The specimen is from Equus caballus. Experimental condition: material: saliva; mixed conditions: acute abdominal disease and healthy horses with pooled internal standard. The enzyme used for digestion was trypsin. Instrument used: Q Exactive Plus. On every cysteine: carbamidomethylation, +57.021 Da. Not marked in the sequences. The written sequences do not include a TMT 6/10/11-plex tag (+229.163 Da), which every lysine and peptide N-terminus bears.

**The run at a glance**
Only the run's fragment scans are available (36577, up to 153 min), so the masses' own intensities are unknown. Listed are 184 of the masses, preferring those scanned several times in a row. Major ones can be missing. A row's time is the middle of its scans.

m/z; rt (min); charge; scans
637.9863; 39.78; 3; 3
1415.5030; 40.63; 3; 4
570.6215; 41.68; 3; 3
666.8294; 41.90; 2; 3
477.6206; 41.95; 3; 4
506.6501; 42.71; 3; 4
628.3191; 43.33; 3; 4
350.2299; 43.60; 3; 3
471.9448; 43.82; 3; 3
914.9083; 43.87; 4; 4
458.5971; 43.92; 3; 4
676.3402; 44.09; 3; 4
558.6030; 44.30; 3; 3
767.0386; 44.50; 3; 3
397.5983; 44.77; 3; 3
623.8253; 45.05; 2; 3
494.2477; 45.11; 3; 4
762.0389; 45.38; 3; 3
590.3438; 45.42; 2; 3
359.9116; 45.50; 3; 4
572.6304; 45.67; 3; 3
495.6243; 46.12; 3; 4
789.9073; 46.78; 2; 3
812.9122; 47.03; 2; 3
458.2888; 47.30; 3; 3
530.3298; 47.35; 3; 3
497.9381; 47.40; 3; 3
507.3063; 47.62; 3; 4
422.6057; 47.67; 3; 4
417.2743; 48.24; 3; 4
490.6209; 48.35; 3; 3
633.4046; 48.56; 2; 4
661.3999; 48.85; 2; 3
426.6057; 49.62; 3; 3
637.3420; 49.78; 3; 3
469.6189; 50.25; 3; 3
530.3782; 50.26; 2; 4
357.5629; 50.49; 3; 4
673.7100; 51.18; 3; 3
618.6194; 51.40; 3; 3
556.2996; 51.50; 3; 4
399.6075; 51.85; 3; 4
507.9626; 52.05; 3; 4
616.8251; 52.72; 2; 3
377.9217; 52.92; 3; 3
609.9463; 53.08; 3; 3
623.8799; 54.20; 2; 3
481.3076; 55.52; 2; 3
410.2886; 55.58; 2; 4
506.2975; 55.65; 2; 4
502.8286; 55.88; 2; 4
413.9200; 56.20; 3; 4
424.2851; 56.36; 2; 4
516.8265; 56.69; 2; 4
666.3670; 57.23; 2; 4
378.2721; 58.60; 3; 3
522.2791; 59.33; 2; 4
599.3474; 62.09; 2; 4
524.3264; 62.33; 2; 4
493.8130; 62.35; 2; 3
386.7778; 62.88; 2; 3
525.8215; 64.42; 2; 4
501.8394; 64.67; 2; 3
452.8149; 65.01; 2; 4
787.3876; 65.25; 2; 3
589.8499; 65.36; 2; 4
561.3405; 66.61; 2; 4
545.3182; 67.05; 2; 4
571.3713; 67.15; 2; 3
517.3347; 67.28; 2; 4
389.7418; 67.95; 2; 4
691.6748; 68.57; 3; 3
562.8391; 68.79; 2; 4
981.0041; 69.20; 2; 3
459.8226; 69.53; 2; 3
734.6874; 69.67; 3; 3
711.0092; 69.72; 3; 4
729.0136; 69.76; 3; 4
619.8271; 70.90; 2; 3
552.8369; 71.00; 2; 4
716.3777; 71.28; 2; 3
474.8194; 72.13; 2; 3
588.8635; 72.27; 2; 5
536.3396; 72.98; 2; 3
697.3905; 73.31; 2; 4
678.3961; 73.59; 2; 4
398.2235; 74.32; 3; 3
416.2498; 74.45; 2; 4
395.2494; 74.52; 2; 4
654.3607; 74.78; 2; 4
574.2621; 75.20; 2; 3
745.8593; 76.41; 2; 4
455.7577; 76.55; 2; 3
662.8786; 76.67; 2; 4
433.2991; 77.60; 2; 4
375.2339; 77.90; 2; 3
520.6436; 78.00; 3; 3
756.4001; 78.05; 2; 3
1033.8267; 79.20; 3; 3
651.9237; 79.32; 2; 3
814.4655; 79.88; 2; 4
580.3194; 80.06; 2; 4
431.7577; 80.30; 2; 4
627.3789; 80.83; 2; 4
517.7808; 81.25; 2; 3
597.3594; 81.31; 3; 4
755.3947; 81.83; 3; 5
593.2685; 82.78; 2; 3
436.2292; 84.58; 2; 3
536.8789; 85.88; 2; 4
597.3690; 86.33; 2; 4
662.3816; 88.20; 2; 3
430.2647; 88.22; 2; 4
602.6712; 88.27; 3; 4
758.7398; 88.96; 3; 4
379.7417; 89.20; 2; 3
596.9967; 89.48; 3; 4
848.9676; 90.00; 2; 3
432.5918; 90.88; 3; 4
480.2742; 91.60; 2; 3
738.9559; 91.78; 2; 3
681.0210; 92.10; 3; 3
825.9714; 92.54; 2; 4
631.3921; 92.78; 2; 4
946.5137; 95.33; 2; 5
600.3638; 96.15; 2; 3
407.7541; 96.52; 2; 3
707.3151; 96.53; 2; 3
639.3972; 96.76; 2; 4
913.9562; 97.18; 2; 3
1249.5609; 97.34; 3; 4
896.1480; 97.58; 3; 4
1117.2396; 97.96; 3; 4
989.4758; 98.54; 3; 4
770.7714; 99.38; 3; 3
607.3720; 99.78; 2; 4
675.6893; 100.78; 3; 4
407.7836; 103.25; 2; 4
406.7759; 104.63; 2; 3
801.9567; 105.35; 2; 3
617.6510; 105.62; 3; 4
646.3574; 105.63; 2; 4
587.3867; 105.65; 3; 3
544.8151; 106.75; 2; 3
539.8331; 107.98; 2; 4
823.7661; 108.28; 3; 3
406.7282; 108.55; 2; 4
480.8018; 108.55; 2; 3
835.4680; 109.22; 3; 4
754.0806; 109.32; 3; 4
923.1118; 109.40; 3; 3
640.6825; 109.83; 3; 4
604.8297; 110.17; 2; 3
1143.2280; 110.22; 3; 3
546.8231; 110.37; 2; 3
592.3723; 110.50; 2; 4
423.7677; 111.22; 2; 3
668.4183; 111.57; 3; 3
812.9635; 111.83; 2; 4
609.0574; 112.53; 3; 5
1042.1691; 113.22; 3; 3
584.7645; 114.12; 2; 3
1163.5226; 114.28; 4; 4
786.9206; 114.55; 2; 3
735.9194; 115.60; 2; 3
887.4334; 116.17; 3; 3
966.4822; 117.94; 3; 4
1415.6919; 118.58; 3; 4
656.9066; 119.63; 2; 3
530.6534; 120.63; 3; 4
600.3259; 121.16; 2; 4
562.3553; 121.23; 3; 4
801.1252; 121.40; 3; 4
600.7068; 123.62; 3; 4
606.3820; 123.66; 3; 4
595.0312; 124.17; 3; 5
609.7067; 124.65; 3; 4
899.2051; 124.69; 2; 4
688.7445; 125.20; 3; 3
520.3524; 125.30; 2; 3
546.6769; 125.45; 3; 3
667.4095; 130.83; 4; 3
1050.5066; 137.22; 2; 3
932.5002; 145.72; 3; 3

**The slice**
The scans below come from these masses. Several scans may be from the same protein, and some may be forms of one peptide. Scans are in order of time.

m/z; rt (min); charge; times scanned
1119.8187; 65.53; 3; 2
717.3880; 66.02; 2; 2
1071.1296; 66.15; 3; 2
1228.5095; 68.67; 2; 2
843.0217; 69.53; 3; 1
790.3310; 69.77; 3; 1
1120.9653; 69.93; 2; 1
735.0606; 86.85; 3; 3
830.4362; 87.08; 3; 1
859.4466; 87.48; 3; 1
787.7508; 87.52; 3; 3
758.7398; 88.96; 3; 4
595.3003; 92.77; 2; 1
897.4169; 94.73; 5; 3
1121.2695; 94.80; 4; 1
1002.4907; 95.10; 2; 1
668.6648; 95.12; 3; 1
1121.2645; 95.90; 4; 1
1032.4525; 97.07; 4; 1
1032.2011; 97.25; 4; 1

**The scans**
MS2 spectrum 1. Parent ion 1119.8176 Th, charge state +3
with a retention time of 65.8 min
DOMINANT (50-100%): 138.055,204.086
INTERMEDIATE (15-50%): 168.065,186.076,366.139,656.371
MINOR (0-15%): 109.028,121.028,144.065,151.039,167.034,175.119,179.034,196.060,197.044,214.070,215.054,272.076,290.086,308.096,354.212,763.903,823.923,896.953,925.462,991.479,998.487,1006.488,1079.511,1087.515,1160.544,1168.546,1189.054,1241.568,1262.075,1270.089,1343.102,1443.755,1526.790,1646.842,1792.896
Interpreted peaks: 175.119 -> y1+ +R; 656.371 -> y6+; 354.212 -> y3-NH3+; 138.055 -> oxonium HexNAc fragment; 144.065 -> oxonium HexNAc fragment; 168.065 -> oxonium HexNAc-2H2O; 186.076 -> oxonium HexNAc-H2O; 204.086 -> oxonium HexNAc; 290.086 -> oxonium NeuGc-H2O; 308.096 -> oxonium NeuGc; 366.139 -> oxonium HexHexNAc; 823.923 -> Y1++; 896.953 -> Y1+Fuc++; 925.462 -> Y2++; 998.487 -> Y2+Fuc++; 1006.488 -> Y3++; 1087.515 -> Y4++; 1168.546 -> Y5++; 1443.755 -> Y0+; 1646.842 -> Y1+; 1792.896 -> Y1+Fuc+
Peptide call: EN(+1913.68)ISDPTSPVR
ID confidence: 90%
Close rivals: none in contention

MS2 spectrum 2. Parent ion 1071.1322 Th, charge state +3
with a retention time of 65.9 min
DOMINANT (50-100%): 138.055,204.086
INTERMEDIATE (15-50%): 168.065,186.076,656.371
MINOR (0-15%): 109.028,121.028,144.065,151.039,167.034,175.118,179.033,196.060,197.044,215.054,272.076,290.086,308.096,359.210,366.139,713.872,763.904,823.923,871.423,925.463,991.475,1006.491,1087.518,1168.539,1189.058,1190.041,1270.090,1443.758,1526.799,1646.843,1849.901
Interpreted peaks: 175.118 -> y1+ +R; 656.371 -> y6+; 359.210 -> b1+ +E; 138.055 -> oxonium HexNAc fragment; 144.065 -> oxonium HexNAc fragment; 168.065 -> oxonium HexNAc-2H2O; 186.076 -> oxonium HexNAc-H2O; 204.086 -> oxonium HexNAc; 290.086 -> oxonium NeuGc-H2O; 308.096 -> oxonium NeuGc; 366.139 -> oxonium HexHexNAc; 823.923 -> Y1++; 925.463 -> Y2++; 1006.491 -> Y3++; 1087.518 -> Y4++; 1168.539 -> Y5++; 1443.758 -> Y0+; 1646.843 -> Y1+; 1849.901 -> Y2+
Peptide call: EN(+1767.62)ISDPTSPVR
ID confidence: 90%
Close rivals: none in contention

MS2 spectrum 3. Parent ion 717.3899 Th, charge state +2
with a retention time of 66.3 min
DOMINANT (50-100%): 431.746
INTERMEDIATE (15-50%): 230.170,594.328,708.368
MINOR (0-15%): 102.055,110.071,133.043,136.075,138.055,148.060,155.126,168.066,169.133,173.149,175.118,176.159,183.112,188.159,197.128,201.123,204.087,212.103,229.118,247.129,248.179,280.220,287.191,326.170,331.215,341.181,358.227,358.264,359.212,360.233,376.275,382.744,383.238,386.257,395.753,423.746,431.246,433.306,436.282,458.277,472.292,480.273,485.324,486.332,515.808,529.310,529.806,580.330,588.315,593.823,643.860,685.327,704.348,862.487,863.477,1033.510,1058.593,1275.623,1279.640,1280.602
Interpreted peaks: 148.060 -> y1+ +E; 247.129 -> y2+ +V; 862.487 -> b3+ +KCD; 480.273 -> b4++ +P; 529.806 -> b5++ +V; 594.328 -> b6++ +E; 643.860 -> b7++ +V; 229.118 -> y2-H2O+; 326.170 -> int. PVE; 102.055 -> imm. E; 133.043 -> imm. C(cam); 230.170 -> tag ion
Peptide call: KCDPVEVE
ID confidence: 98%
Close rivals: none in contention

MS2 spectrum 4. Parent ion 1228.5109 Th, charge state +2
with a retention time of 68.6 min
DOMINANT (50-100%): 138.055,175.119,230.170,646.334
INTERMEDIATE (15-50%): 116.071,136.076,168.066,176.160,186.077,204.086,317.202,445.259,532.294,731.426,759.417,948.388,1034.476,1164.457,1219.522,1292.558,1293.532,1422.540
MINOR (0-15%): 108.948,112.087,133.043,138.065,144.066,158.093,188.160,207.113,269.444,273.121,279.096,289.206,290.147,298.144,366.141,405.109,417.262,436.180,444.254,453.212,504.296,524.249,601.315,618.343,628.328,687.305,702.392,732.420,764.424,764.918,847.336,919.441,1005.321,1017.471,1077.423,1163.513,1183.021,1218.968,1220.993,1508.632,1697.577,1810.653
Interpreted peaks: 175.119 -> y1+ +R; 290.147 -> y2+ +D; 453.212 -> y3+ +Y; 524.249 -> y4+ +A; 687.305 -> y5+ +Y; 847.336 -> y6+ +C; 948.388 -> y7+ +T; 1077.423 -> y8+ +E; 1164.457 -> y9+ +S; 1422.540 -> y11+ +EE; 1697.577 -> y13+ +CD; 317.202 -> b1+ +S; 445.259 -> b2+ +Q; 532.294 -> b3+ +S; 646.334 -> b4+ +N; 759.417 -> b5+ +I; 919.441 -> b6+ +C; 1034.476 -> b7+ +D; 1163.513 -> b8+ +E; 1292.558 -> b9+ +E; 1508.632 -> b11+ +SE; 158.093 -> y1-NH3+; 273.121 -> y2-NH3+; 436.180 -> y3-NH3+; 628.328 -> b4-H2O+; 289.206 -> a1+; 417.262 -> a2+; 504.296 -> a3+; 618.343 -> a4+; 731.426 -> a5+; 1219.522 -> precursor-H2O++; 279.096 -> int. YD; 405.109 -> int. CDE; 112.087 -> imm. R-NH3; 133.043 -> imm. C(cam); 136.076 -> imm. Y; 230.170 -> tag ion
Peptide call: SQSNICDEESETCYAYDR
ID confidence: 99%
Close rivals: none in contention

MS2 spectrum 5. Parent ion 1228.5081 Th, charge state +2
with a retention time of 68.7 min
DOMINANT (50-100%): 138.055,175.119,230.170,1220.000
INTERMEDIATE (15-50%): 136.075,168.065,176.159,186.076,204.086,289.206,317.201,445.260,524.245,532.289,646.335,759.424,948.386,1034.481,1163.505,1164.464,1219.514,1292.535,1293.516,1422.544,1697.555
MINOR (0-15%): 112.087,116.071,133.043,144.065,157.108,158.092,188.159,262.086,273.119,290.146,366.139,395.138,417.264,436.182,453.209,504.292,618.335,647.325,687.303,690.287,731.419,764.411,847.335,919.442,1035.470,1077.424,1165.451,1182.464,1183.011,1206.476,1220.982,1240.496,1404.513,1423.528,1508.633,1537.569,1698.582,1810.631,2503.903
Same precursor as scan 4 and at about the same time. Shared peaks include scan 4's y3+, y4+, y5+, y6+, y7+, y8+, y9+ and y11+.
Interpreted peaks: 175.119 -> y1+ +R; 290.146 -> y2+ +D; 453.209 -> y3+ +Y; 524.245 -> y4+ +A; 687.303 -> y5+ +Y; 847.335 -> y6+ +C; 948.386 -> y7+ +T; 1077.424 -> y8+ +E; 1164.464 -> y9+ +S; 1293.516 -> y10+ +E; 1422.544 -> y11+ +E; 1537.569 -> y12+ +D; 317.201 -> b1+ +S; 445.260 -> b2+ +Q; 532.289 -> b3+ +S; 646.335 -> b4+ +N; 759.424 -> b5+ +I; 919.442 -> b6+ +C; 1034.481 -> b7+ +D; 1163.505 -> b8+ +E; 1508.633 -> b11+ +ESE; 157.108 -> y1-H2O+; 158.092 -> y1-NH3+; 273.119 -> y2-NH3+; 436.182 -> y3-NH3+; 1404.513 -> y11-H2O+; 289.206 -> a1+; 417.264 -> a2+; 504.292 -> a3+; 618.335 -> a4+; 731.419 -> a5+; 1219.514 -> precursor-H2O++; 1220.000 -> precursor-NH3++; 262.086 -> int. TC; 395.138 -> int. CYA; 112.087 -> imm. R-NH3; 133.043 -> imm. C(cam); 136.075 -> imm. Y; 230.170 -> tag ion
Peptide call: SQSNICDEESETCYAYDR
ID confidence: 99%
Close rivals: none in contention

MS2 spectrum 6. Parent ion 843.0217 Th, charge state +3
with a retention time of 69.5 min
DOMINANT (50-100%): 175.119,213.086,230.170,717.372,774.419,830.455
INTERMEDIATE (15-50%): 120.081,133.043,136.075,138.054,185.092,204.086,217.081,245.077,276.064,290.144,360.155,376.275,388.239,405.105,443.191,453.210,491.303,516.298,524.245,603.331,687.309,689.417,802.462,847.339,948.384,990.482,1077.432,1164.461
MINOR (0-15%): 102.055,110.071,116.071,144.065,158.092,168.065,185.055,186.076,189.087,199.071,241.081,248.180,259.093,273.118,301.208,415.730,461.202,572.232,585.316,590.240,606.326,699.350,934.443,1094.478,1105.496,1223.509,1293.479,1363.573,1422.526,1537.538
Compared with scan 4, this peptide measures about 71.04 Da heavier. Recurring here: scan 4's y3+, y4+, y5+, y6+, y7+, y8+, y9+ and y11+. Moved by the same mass: scan 4's b1+ to 388.239 (b2+ here), b2+ to 516.298 (b3+ here), b3+ to 603.331 (b4+ here), b4+ to 717.372 (b5+ here), b5+ to 830.455 (b6+ here).
Interpreted peaks: 175.119 -> y1+ +R; 290.144 -> y2+ +D; 453.210 -> y3+ +Y; 524.245 -> y4+ +A; 687.309 -> y5+ +Y; 847.339 -> y6+ +C; 948.384 -> y7+ +T; 1077.432 -> y8+ +E; 1164.461 -> y9+ +S; 1293.479 -> y10+ +E; 1422.526 -> y11+ +E; 301.208 -> b1+ +A; 388.239 -> b2+ +S; 516.298 -> b3+ +Q; 603.331 -> b4+ +S; 717.372 -> b5+ +N; 830.455 -> b6+ +I; 990.482 -> b7+ +C; 1105.496 -> b8+ +D; 1363.573 -> b10+ +EE; 158.092 -> y1-NH3+; 273.118 -> y2-NH3+; 585.316 -> b4-H2O+; 699.350 -> b5-H2O+; 802.462 -> a6+; 189.087 -> int. ES-CO; 199.071 -> int. ES-H2O; 217.081 -> int. ES; 241.081 -> int. EE-H2O; 245.077 -> int. DE; 259.093 -> int. EE; 276.064 -> int. CD; 405.105 -> int. CDE; 102.055 -> imm. E; 133.043 -> imm. C(cam); 136.075 -> imm. Y; 230.170 -> tag ion
Peptide call: ASQSNICDEESETCYAYDR
ID confidence: 99%
Close rivals: none in contention

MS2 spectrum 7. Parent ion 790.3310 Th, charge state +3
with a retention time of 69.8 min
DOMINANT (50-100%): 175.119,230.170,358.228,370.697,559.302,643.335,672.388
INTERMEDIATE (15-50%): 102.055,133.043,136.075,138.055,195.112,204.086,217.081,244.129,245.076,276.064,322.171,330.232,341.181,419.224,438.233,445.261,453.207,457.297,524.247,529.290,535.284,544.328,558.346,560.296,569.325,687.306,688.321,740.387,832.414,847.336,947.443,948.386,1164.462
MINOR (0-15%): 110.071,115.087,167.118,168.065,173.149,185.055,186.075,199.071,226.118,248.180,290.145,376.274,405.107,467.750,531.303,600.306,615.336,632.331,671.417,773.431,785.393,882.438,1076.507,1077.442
Against scan 5, this peptide measures about 87.03 Da lighter. Shared peaks include scan 5's y2+, y3+, y4+, y5+, y6+, y7+, y8+ and y9+. Moved by the same mass: scan 5's b2+ to 358.228 (b1+ here), b3+ to 445.261 (b2+ here), b4+ to 559.302 (b3+ here), b5+ to 672.388 (b4+ here), b6+ to 832.414 (b5+ here).
Interpreted peaks: 175.119 -> y1+ +R; 290.145 -> y2+ +D; 453.207 -> y3+ +Y; 524.247 -> y4+ +A; 687.306 -> y5+ +Y; 847.336 -> y6+ +C; 948.386 -> y7+ +T; 1077.442 -> y8+ +E; 1164.462 -> y9+ +S; 358.228 -> b1+ +Q; 445.261 -> b2+ +S; 559.302 -> b3+ +N; 672.388 -> b4+ +I; 832.414 -> b5+ +C; 947.443 -> b6+ +D; 330.232 -> a1+; 531.303 -> a3+; 405.107 -> int. CDE; 102.055 -> imm. E; 133.043 -> imm. C(cam); 136.075 -> imm. Y; 230.170 -> tag ion
Peptide call: QSNICDEESETCYAYDR
ID confidence: 99%
Close rivals: none in contention

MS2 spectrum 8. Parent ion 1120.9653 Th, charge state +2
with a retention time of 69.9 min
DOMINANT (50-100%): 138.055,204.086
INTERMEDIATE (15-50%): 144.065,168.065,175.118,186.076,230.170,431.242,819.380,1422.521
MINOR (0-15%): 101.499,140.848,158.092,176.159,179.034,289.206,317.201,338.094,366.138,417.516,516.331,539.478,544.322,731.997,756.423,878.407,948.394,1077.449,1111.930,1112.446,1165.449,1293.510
Relative to scan 7, this peptide measures about 128.06 Da lighter. Recurring here: that scan's y1+, y7+ and y8+. Shifted by that mass: that scan's b2+ to 317.201 (b1+ here), b3+ to 431.242 (b2+ here), b4+ to 544.322 (b3+ here), b6+ to 819.380 (b5+ here).
Interpreted peaks: 175.118 -> y1+ +R; 948.394 -> y7+; 1077.449 -> y8+ +E; 1293.510 -> y10+ +ES; 1422.521 -> y11+ +E; 317.201 -> b1+ +S; 431.242 -> b2+ +N; 544.322 -> b3+ +I; 819.380 -> b5+ +CD; 158.092 -> y1-NH3+; 289.206 -> a1+; 516.331 -> a3+; 1112.446 -> precursor-NH3++; 230.170 -> tag ion
Peptide call: SNICDEESETCYAYDR
ID confidence: 99%
Close rivals: none in contention

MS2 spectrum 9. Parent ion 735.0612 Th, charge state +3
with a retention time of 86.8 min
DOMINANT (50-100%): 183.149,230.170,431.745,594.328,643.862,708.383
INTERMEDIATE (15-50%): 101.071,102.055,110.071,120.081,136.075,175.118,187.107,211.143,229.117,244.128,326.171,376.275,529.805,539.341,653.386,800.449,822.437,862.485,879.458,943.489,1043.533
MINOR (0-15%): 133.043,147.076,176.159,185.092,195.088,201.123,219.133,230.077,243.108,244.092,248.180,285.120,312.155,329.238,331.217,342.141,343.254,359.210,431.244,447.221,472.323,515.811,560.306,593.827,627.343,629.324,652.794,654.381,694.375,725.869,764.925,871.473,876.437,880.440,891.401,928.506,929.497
Relative to scan 3, this peptide measures about 769.40 Da heavier. Recurring here: that scan's b3+, b5++, b6++ and b7++.
Interpreted peaks: 219.133 -> y2+ +VT; 560.306 -> y5+ +NQV; 862.485 -> b3+ +KCD; 431.745 -> b3++; 529.805 -> b5++ +PV; 594.328 -> b6++ +E; 643.862 -> b7++ +V; 708.383 -> b8++ +E; 764.925 -> b9++ +L; 822.437 -> b10++ +D; 879.458 -> b11++ +N; 943.489 -> b12++ +Q; 102.055 -> y1-H2O+; 201.123 -> y2-H2O+; 312.155 -> int. DPV; 326.171 -> int. PVE; 101.071 -> imm. Q; 133.043 -> imm. C(cam); 230.170 -> tag ion
Peptide call: KCDPVEVELDNQVVT
ID confidence: 99%
Close rivals: none in contention

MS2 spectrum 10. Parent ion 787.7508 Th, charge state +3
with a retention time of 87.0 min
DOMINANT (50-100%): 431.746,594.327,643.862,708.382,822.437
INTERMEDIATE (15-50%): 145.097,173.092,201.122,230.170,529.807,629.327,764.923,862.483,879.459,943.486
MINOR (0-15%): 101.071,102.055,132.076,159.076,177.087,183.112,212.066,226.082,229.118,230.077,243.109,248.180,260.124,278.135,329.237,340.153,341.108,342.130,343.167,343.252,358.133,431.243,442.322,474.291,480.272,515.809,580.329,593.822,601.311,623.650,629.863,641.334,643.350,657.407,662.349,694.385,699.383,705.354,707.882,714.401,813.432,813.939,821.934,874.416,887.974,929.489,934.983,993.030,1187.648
Relative to scan 9, this peptide measures about 158.07 Da heavier. The peaks in common include scan 9's b5++, b6++, b7++, b8++, b9++, b10++, b11++ and b12++.
Interpreted peaks: 177.087 -> y2+ +AS; 278.135 -> y3+ +T; 862.483 -> b3+ +KCD; 431.746 -> b3++; 480.272 -> b4++ +P; 529.807 -> b5++ +V; 1187.648 -> b6+ +E; 594.327 -> b6++; 643.862 -> b7++ +V; 708.382 -> b8++ +E; 764.923 -> b9++ +L; 822.437 -> b10++ +D; 879.459 -> b11++ +N; 943.486 -> b12++ +Q; 993.030 -> b13++ +V; 159.076 -> y2-H2O+; 260.124 -> y3-H2O+; 699.383 -> b8-H2O++; 813.432 -> b10-H2O++; 934.983 -> b12-NH3++; 145.097 -> int. TA-CO; 173.092 -> int. TA; 183.112 -> int. VT-H2O; 201.122 -> int. VT; 229.118 -> int. VE; 230.077 -> int. DN; 243.109 -> int. NQ; 358.133 -> int. DNQ; 101.071 -> imm. Q; 102.055 -> imm. E; 230.170 -> tag ion; 813.939 -> b10-H2O++ 13C
Peptide call: KCDPVEVELDNQVVTAS
ID confidence: 99%
Close rivals: none in contention

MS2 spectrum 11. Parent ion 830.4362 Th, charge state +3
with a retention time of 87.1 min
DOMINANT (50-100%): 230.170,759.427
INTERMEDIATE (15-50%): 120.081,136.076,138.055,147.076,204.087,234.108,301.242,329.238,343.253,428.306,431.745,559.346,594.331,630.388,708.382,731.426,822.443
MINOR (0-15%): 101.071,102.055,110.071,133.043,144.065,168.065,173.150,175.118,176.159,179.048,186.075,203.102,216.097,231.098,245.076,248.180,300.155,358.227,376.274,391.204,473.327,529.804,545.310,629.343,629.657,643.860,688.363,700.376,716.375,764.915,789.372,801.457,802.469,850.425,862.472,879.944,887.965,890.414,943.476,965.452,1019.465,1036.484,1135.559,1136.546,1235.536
Against scan 10, this peptide measures about 128.06 Da heavier. The peaks in common include that scan's b3++, b5++, b6++, b7++, b8++, b9++, b10++ and b12++.
Interpreted peaks: 147.076 -> y1+ +Q; 234.108 -> y2+ +S; 862.472 -> b3+ +KCD; 431.745 -> b3++; 529.804 -> b5++ +PV; 594.331 -> b6++ +E; 643.860 -> b7++ +V; 708.382 -> b8++ +E; 764.915 -> b9++ +L; 822.443 -> b10++ +D; 943.476 -> b12++ +NQ; 216.097 -> y2-H2O+; 101.071 -> imm. Q; 102.055 -> imm. E; 133.043 -> imm. C(cam); 230.170 -> tag ion
Peptide call: KCDPVEVELDNQVVTASQ
ID confidence: 99%
Close rivals: none in contention

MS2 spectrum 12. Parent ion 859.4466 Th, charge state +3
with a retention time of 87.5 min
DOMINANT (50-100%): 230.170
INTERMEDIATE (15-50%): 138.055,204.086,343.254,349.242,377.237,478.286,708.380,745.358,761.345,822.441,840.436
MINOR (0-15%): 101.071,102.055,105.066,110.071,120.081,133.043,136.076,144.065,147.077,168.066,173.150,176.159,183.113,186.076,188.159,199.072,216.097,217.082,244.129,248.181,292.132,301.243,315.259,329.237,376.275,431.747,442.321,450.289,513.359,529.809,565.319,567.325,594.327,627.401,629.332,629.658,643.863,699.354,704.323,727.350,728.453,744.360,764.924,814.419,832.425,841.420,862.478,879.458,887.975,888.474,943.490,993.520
Against scan 11, the neutral mass is about 87.03 Da heavier. Shared peaks include that scan's b3++, b5++, b6++, b7++, b8++, b9++, b10++ and b12++.
Interpreted peaks: 862.478 -> b3+ +KCD; 431.747 -> b3++; 529.809 -> b5++ +PV; 594.327 -> b6++ +E; 643.863 -> b7++ +V; 708.380 -> b8++ +E; 764.924 -> b9++ +L; 822.441 -> b10++ +D; 879.458 -> b11++ +N; 943.490 -> b12++ +Q; 216.097 -> y2-H2O+; 217.082 -> y2-NH3+; 101.071 -> imm. Q; 102.055 -> imm. E; 133.043 -> imm. C(cam); 230.170 -> tag ion
Peptide call: KCDPVEVELDNQVVTASQS
ID confidence: 99%
Close rivals: none in contention

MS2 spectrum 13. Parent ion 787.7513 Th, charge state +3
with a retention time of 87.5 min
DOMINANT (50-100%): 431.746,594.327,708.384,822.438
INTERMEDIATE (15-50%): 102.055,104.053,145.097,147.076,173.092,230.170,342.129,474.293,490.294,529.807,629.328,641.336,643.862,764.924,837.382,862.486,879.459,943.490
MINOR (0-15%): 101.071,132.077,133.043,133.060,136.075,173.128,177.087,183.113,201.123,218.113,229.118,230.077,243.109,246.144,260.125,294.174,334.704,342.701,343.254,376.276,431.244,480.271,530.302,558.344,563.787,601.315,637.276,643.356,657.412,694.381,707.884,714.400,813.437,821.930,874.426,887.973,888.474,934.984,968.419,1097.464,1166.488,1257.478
Same precursor as scan 10. Recurring here: scan 10's b6++, b7++, b8++, b9++, b10++, b11++, b12++ and y2+.
Interpreted peaks: 177.087 -> y2+ +AS; 862.486 -> b3+ +KCD; 431.746 -> b3++; 480.271 -> b4++ +P; 529.807 -> b5++ +V; 594.327 -> b6++ +E; 643.862 -> b7++ +V; 708.384 -> b8++ +E; 764.924 -> b9++ +L; 822.438 -> b10++ +D; 879.459 -> b11++ +N; 943.490 -> b12++ +Q; 260.125 -> y3-H2O+; 813.437 -> b10-H2O++; 934.984 -> b12-NH3++; 145.097 -> int. TA-CO; 173.092 -> int. TA; 173.128 -> int. VT-CO; 183.113 -> int. VT-H2O; 201.123 -> int. VT; 229.118 -> int. VE; 230.077 -> int. DN; 243.109 -> int. NQ; 101.071 -> imm. Q; 102.055 -> imm. E; 133.043 -> imm. C(cam); 230.170 -> tag ion
Peptide call: KCDPVEVELDNQVVTAS
ID confidence: 99%
Close rivals: none in contention

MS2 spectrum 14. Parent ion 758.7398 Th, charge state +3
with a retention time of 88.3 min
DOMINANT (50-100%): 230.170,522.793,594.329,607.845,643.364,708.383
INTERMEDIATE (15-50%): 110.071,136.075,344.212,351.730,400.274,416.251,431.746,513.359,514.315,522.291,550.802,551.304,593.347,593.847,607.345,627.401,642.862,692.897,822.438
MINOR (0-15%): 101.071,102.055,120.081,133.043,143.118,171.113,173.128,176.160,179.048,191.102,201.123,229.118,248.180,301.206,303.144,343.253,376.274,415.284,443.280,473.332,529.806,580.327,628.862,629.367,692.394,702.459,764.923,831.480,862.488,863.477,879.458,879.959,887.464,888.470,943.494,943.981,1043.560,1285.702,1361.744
Relative to scan 9, the neutral mass is about 71.04 Da heavier. The peaks in common include scan 9's b3++, b5++, b6++, b8++, b9++, b10++, b11++ and b12++.
Interpreted peaks: 191.102 -> y2+ +TA; 862.488 -> b3+ +KCD; 431.746 -> b3++; 529.806 -> b5++ +PV; 594.329 -> b6++ +E; 708.383 -> b8++ +VE; 764.923 -> b9++ +L; 822.438 -> b10++ +D; 879.458 -> b11++ +N; 943.494 -> b12++ +Q; 101.071 -> imm. Q; 102.055 -> imm. E; 133.043 -> imm. C(cam); 230.170 -> tag ion; 879.959 -> b11++ 13C
Peptide call: KCDPVEVELDNQVVTA
ID confidence: 98%
Close rivals: none in contention

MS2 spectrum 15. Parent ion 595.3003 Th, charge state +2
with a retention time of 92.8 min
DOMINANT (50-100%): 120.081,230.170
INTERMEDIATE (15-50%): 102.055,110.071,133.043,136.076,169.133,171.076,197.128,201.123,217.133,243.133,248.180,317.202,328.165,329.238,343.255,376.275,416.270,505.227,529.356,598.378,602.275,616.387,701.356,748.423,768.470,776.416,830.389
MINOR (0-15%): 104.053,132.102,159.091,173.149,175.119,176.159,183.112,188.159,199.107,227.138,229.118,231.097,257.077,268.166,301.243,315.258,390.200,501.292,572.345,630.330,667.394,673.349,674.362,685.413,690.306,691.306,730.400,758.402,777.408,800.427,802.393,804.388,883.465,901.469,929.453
Interpreted peaks: 132.102 -> y1+ +L; 390.200 -> b1+ +C; 505.227 -> b2+ +D; 602.275 -> b3+ +P; 830.389 -> b5+ +VE; 929.453 -> b6+ +V; 243.133 -> y2-H2O+; 802.393 -> a5+; 102.055 -> imm. E; 133.043 -> imm. C(cam); 230.170 -> tag ion
Peptide call: CDPVEVEL
ID confidence: 99%
Close rivals: none in contention

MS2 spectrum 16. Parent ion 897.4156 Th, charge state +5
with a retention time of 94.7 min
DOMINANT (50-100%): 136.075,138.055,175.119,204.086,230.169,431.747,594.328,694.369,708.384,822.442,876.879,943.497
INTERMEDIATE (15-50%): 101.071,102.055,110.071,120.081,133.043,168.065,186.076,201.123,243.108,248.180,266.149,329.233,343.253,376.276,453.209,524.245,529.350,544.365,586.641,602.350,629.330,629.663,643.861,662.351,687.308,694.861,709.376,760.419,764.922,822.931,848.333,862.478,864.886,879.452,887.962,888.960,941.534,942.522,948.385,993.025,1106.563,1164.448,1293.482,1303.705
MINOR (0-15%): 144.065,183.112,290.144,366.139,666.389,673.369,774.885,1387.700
Interpreted peaks: 175.119 -> y1+ +R; 290.144 -> y2+ +D; 453.209 -> y3+ +Y; 524.245 -> y4+ +A; 687.308 -> y5+ +Y; 948.385 -> y7+ +TC; 1164.448 -> y9+ +SE; 1293.482 -> y10+ +E; 862.478 -> b3+ +KCD; 431.747 -> b3++; 594.328 -> b6++ +PVE; 643.861 -> b7++ +V; 708.384 -> b8++ +E; 764.922 -> b9++ +L; 822.442 -> b10++ +D; 879.452 -> b11++ +N; 943.497 -> b12++ +Q; 993.025 -> b13++ +V; 941.534 -> b4-H2O+; 942.522 -> b4-NH3+; 101.071 -> imm. Q; 102.055 -> imm. E; 133.043 -> imm. C(cam); 136.075 -> imm. Y; 230.169 -> tag ion
Peptide call: KCDPVEVELDNQVVTASQSNICDEESETCYAYDR as its M+1 isotope
ID confidence: 95%
Close rivals: none in contention

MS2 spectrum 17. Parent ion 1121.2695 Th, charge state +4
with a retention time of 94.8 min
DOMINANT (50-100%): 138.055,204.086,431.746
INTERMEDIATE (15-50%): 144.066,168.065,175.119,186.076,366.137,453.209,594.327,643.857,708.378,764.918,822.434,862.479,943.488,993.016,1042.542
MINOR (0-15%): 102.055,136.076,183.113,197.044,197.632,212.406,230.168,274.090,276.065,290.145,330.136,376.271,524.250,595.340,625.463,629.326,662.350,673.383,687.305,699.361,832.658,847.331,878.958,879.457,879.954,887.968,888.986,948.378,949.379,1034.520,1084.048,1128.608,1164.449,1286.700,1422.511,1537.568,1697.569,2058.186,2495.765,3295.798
Relative to scan 12, the neutral mass is about 1905.73 Da heavier. The peaks in common include that scan's b3++, b6++, b7++, b8++, b9++, b10++, b11++ and b12++.
Interpreted peaks: 175.119 -> y1+ +R; 290.145 -> y2+ +D; 453.209 -> y3+ +Y; 524.250 -> y4+ +A; 687.305 -> y5+ +Y; 847.331 -> y6+ +C; 948.378 -> y7+ +T; 1164.449 -> y9+ +SE; 1422.511 -> y11+ +EE; 1537.568 -> y12+ +D; 1697.569 -> y13+ +C; 862.479 -> b3+ +KCD; 431.746 -> b3++; 594.327 -> b6++ +PVE; 1286.700 -> b7+ +V; 643.857 -> b7++; 708.378 -> b8++ +E; 764.918 -> b9++ +L; 822.434 -> b10++ +D; 879.457 -> b11++ +N; 943.488 -> b12++ +Q; 993.016 -> b13++ +V; 1042.542 -> b14++ +V; 1128.608 -> b16++ +TA; 699.361 -> b8-H2O++; 276.065 -> int. CD; 330.136 -> int. QSN; 102.055 -> imm. E; 136.076 -> imm. Y; 230.168 -> tag ion; 879.954 -> b11++ 13C
Peptide call: KCDPVEVELDNQVVTASQSNICDEESETCYAYDR
ID confidence: 99%
Close rivals: none in contention

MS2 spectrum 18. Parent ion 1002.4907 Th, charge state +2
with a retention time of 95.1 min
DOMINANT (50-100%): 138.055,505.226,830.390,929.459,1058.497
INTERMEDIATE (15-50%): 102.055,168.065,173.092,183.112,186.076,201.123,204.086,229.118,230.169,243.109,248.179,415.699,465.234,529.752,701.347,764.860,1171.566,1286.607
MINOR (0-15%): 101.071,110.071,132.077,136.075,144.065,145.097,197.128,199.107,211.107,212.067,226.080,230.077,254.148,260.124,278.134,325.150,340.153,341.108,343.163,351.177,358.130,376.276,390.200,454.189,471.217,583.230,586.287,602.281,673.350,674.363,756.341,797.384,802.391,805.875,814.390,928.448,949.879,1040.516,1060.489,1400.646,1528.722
Against scan 10, the neutral mass is about 357.26 Da lighter. Shared peaks include that scan's y3+. Moved by the same mass: that scan's b3+ to 505.226 (b2+ here), b6+ to 830.390 (b5+ here).
Interpreted peaks: 278.134 -> y3+ +TAS; 390.200 -> b1+ +C; 505.226 -> b2+ +D; 602.281 -> b3+ +P; 701.347 -> b4+ +V; 830.390 -> b5+ +E; 929.459 -> b6+ +V; 1058.497 -> b7+ +E; 1286.607 -> b9+ +LD; 1400.646 -> b10+ +N; 1528.722 -> b11+ +Q; 260.124 -> y3-H2O+; 673.350 -> a4+; 802.391 -> a5+; 343.163 -> int. LDN; 471.217 -> int. LDNQ; 101.071 -> imm. Q; 102.055 -> imm. E; 230.169 -> tag ion
Peptide call: CDPVEVELDNQVVTAS
ID confidence: 99%
Close rivals: none in contention

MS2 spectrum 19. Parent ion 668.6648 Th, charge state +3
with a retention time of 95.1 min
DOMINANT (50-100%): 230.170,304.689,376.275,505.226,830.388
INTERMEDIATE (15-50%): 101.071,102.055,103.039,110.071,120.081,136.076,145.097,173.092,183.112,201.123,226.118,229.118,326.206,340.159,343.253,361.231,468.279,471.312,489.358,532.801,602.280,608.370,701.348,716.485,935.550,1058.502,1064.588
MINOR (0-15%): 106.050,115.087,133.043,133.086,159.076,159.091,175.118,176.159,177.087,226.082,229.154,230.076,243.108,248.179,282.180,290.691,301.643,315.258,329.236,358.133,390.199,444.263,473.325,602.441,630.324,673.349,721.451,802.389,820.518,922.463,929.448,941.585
The same neutral mass as scan 18, at another charge and at about the same time. The peaks in common include that scan's b1+, b2+, b3+, b4+, b5+, b6+ and b7+.
Interpreted peaks: 106.050 -> y1+ +S; 177.087 -> y2+ +A; 390.199 -> b1+ +C; 505.226 -> b2+ +D; 602.280 -> b3+ +P; 701.348 -> b4+ +V; 830.388 -> b5+ +E; 929.448 -> b6+ +V; 1058.502 -> b7+ +E; 159.076 -> y2-H2O+; 673.349 -> a4+; 101.071 -> imm. Q; 102.055 -> imm. E; 133.043 -> imm. C(cam); 230.170 -> tag ion
Peptide call: CDPVEVELDNQVVTAS
ID confidence: 99%
Close rivals: none in contention

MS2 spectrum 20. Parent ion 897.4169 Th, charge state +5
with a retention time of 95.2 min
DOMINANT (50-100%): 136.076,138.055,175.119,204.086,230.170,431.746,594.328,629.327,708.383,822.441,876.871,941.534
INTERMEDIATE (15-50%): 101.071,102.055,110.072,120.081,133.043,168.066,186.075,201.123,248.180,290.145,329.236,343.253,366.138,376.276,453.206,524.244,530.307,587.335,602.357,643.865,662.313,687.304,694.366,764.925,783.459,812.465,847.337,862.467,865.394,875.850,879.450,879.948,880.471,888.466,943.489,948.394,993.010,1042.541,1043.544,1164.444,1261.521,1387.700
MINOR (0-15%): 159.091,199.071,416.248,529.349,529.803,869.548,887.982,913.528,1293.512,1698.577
Interpreted peaks: 175.119 -> y1+ +R; 290.145 -> y2+ +D; 453.206 -> y3+ +Y; 524.244 -> y4+ +A; 687.304 -> y5+ +Y; 847.337 -> y6+ +C; 948.394 -> y7+ +T; 1164.444 -> y9+ +SE; 1293.512 -> y10+ +E; 431.746 -> b3++ +KCD; 529.803 -> b5++ +PV; 594.328 -> b6++ +E; 643.865 -> b7++ +V; 708.383 -> b8++ +E; 764.925 -> b9++ +L; 822.441 -> b10++ +D; 879.450 -> b11++ +N; 943.489 -> b12++ +Q; 993.010 -> b13++ +V; 1042.541 -> b14++ +V; 941.534 -> b4-H2O+; 201.123 -> int. VT; 101.071 -> imm. Q; 102.055 -> imm. E; 133.043 -> imm. C(cam); 136.076 -> imm. Y; 230.170 -> tag ion; 530.307 -> b5++ 13C; 879.948 -> b11++ 13C
Peptide call: KCDPVEVELDNQVVTASQSNICDEESETCYAYDR as its M+1 isotope
ID confidence: 95%
Close rivals: none in contention

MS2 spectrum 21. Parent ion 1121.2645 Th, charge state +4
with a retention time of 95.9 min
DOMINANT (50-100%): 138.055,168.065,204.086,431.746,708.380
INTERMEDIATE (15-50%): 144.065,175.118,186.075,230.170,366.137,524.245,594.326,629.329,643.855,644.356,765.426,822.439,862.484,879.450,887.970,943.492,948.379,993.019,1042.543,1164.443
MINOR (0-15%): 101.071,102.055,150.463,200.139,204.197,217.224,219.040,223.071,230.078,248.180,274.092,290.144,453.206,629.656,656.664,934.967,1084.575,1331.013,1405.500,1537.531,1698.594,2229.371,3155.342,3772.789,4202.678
The same precursor as scan 17. Recurring here: that scan's b13++, b14++, y1+, y2+, y3+, y4+, y7+ and y9+.
Interpreted peaks: 175.118 -> y1+ +R; 290.144 -> y2+ +D; 453.206 -> y3+ +Y; 524.245 -> y4+ +A; 948.379 -> y7+ +TCY; 1164.443 -> y9+ +SE; 862.484 -> b3+ +KCD; 431.746 -> b3++; 594.326 -> b6++ +PVE; 643.855 -> b7++ +V; 708.380 -> b8++ +E; 822.439 -> b10++ +LD; 879.450 -> b11++ +N; 943.492 -> b12++ +Q; 993.019 -> b13++ +V; 1042.543 -> b14++ +V; 1405.500 -> y11-NH3+; 934.967 -> b12-NH3++; 1084.575 -> b15-NH3++; 230.078 -> int. DN; 101.071 -> imm. Q; 102.055 -> imm. E; 230.170 -> tag ion; 644.356 -> b7++ 13C
Peptide call: KCDPVEVELDNQVVTASQSNICDEESETCYAYDR
ID confidence: 90%
Close rivals: none in contention

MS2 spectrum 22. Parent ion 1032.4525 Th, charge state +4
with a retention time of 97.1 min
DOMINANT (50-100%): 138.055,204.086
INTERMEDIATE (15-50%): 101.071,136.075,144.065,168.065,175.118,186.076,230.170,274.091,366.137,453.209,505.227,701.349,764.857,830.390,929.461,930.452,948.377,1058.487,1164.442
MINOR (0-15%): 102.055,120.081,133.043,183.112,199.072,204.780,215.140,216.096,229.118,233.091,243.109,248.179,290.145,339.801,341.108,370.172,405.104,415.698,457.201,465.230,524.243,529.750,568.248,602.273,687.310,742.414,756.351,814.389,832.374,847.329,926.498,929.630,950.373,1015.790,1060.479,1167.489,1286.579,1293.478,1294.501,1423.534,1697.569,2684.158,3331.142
Interpreted peaks: 175.118 -> y1+ +R; 290.145 -> y2+ +D; 453.209 -> y3+ +Y; 524.243 -> y4+ +A; 687.310 -> y5+ +Y; 847.329 -> y6+ +C; 948.377 -> y7+ +T; 1164.442 -> y9+ +SE; 505.227 -> b2+ +CD; 602.273 -> b3+ +P; 701.349 -> b4+ +V; 830.390 -> b5+ +E; 929.461 -> b6+ +V; 1058.487 -> b7+ +E; 405.104 -> int. CDE; 457.201 -> int. DNQV; 101.071 -> imm. Q; 102.055 -> imm. E; 133.043 -> imm. C(cam); 136.075 -> imm. Y; 230.170 -> tag ion
Peptide call: CDPVEVELDNQVVTASQSNICDEESETCYAYDR as its M+2 isotope
ID confidence: 85%
Close rivals: other [15%]

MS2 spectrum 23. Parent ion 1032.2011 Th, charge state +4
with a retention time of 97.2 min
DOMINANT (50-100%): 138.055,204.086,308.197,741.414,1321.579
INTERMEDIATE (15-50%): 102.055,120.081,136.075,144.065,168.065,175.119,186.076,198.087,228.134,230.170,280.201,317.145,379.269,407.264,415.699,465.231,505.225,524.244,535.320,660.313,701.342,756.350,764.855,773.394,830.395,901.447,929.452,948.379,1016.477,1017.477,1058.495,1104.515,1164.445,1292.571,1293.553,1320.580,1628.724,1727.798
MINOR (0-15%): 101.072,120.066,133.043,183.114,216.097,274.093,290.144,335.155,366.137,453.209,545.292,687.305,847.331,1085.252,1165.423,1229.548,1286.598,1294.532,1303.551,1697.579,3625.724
Interpreted peaks: 175.119 -> y1+ +R; 290.144 -> y2+ +D; 453.209 -> y3+ +Y; 524.244 -> y4+ +A; 687.305 -> y5+ +Y; 847.331 -> y6+ +C; 948.379 -> y7+ +T; 1164.445 -> y9+ +SE; 1697.579 -> y13+; 505.225 -> b2+ +CD; 701.342 -> b4+ +PV; 830.395 -> b5+ +E; 929.452 -> b6+ +V; 1058.495 -> b7+ +E; 1286.598 -> b9+ +LD; 335.155 -> y5-H2O++; 101.072 -> imm. Q; 102.055 -> imm. E; 133.043 -> imm. C(cam); 136.075 -> imm. Y; 230.170 -> tag ion
Peptide call: CDPVEVELDNQVVTASQSNICDEESETCYAYDR as its M+1 isotope
ID confidence: 80%
Close rivals: CDPVEVELDNQVVTASQSN(+0.98)ICDEESETCYAYDR [5%]; other [15%]

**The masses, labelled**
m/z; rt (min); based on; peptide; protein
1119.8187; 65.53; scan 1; EN(+1913.68)ISDPTSPVR; Joining chain of multimeric IgA and IgM (A0A9L0RV55)
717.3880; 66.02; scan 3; KCDPVEVE; Joining chain of multimeric IgA and IgM (A0A9L0RV55)
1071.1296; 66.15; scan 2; EN(+1767.62)ISDPTSPVR; Joining chain of multimeric IgA and IgM (A0A9L0RV55)
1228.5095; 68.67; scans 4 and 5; SQSNICDEESETCYAYDR; Joining chain of multimeric IgA and IgM (A0A9L0RV55)
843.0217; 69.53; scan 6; ASQSNICDEESETCYAYDR; Joining chain of multimeric IgA and IgM (A0A9L0RV55)
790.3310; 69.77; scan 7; QSNICDEESETCYAYDR; Joining chain of multimeric IgA and IgM (A0A9L0RV55)
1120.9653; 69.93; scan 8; SNICDEESETCYAYDR; Joining chain of multimeric IgA and IgM (A0A9L0RV55)
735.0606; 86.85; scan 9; KCDPVEVELDNQVVT; Joining chain of multimeric IgA and IgM (A0A9L0RV55)
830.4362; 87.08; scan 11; KCDPVEVELDNQVVTASQ; Joining chain of multimeric IgA and IgM (A0A9L0RV55)
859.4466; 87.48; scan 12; KCDPVEVELDNQVVTASQS; Joining chain of multimeric IgA and IgM (A0A9L0RV55)
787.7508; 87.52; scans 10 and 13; KCDPVEVELDNQVVTAS; Joining chain of multimeric IgA and IgM (A0A9L0RV55)
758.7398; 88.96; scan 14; KCDPVEVELDNQVVTA; Joining chain of multimeric IgA and IgM (A0A9L0RV55)
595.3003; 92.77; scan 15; CDPVEVEL; Joining chain of multimeric IgA and IgM (A0A9L0RV55)
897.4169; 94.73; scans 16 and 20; KCDPVEVELDNQVVTASQSNICDEESETCYAYDR as its M+1 isotope; Joining chain of multimeric IgA and IgM (A0A9L0RV55)
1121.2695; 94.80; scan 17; KCDPVEVELDNQVVTASQSNICDEESETCYAYDR; Joining chain of multimeric IgA and IgM (A0A9L0RV55)
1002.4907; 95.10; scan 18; CDPVEVELDNQVVTAS; Joining chain of multimeric IgA and IgM (A0A9L0RV55)
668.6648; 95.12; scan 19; CDPVEVELDNQVVTAS; Joining chain of multimeric IgA and IgM (A0A9L0RV55)
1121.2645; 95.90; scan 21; KCDPVEVELDNQVVTASQSNICDEESETCYAYDR; Joining chain of multimeric IgA and IgM (A0A9L0RV55)
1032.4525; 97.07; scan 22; CDPVEVELDNQVVTASQSNICDEESETCYAYDR as its M+2 isotope; Joining chain of multimeric IgA and IgM (A0A9L0RV55)
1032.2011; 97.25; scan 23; CDPVEVELDNQVVTASQSNICDEESETCYAYDR as its M+1 isotope (uncertain); Joining chain of multimeric IgA and IgM (A0A9L0RV55)

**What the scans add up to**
- Scans 1, 2, 3, 4, 5, 6, 7, 8, 9, 10, 11, 12, 13, 14, 15, 16, 17, 18, 19, 20, 21, 22 and 23: 15 peptides of Joining chain of multimeric IgA and IgM (A0A9L0RV55). These scans cover residues 264-274 and 287-320 of its 351 residues.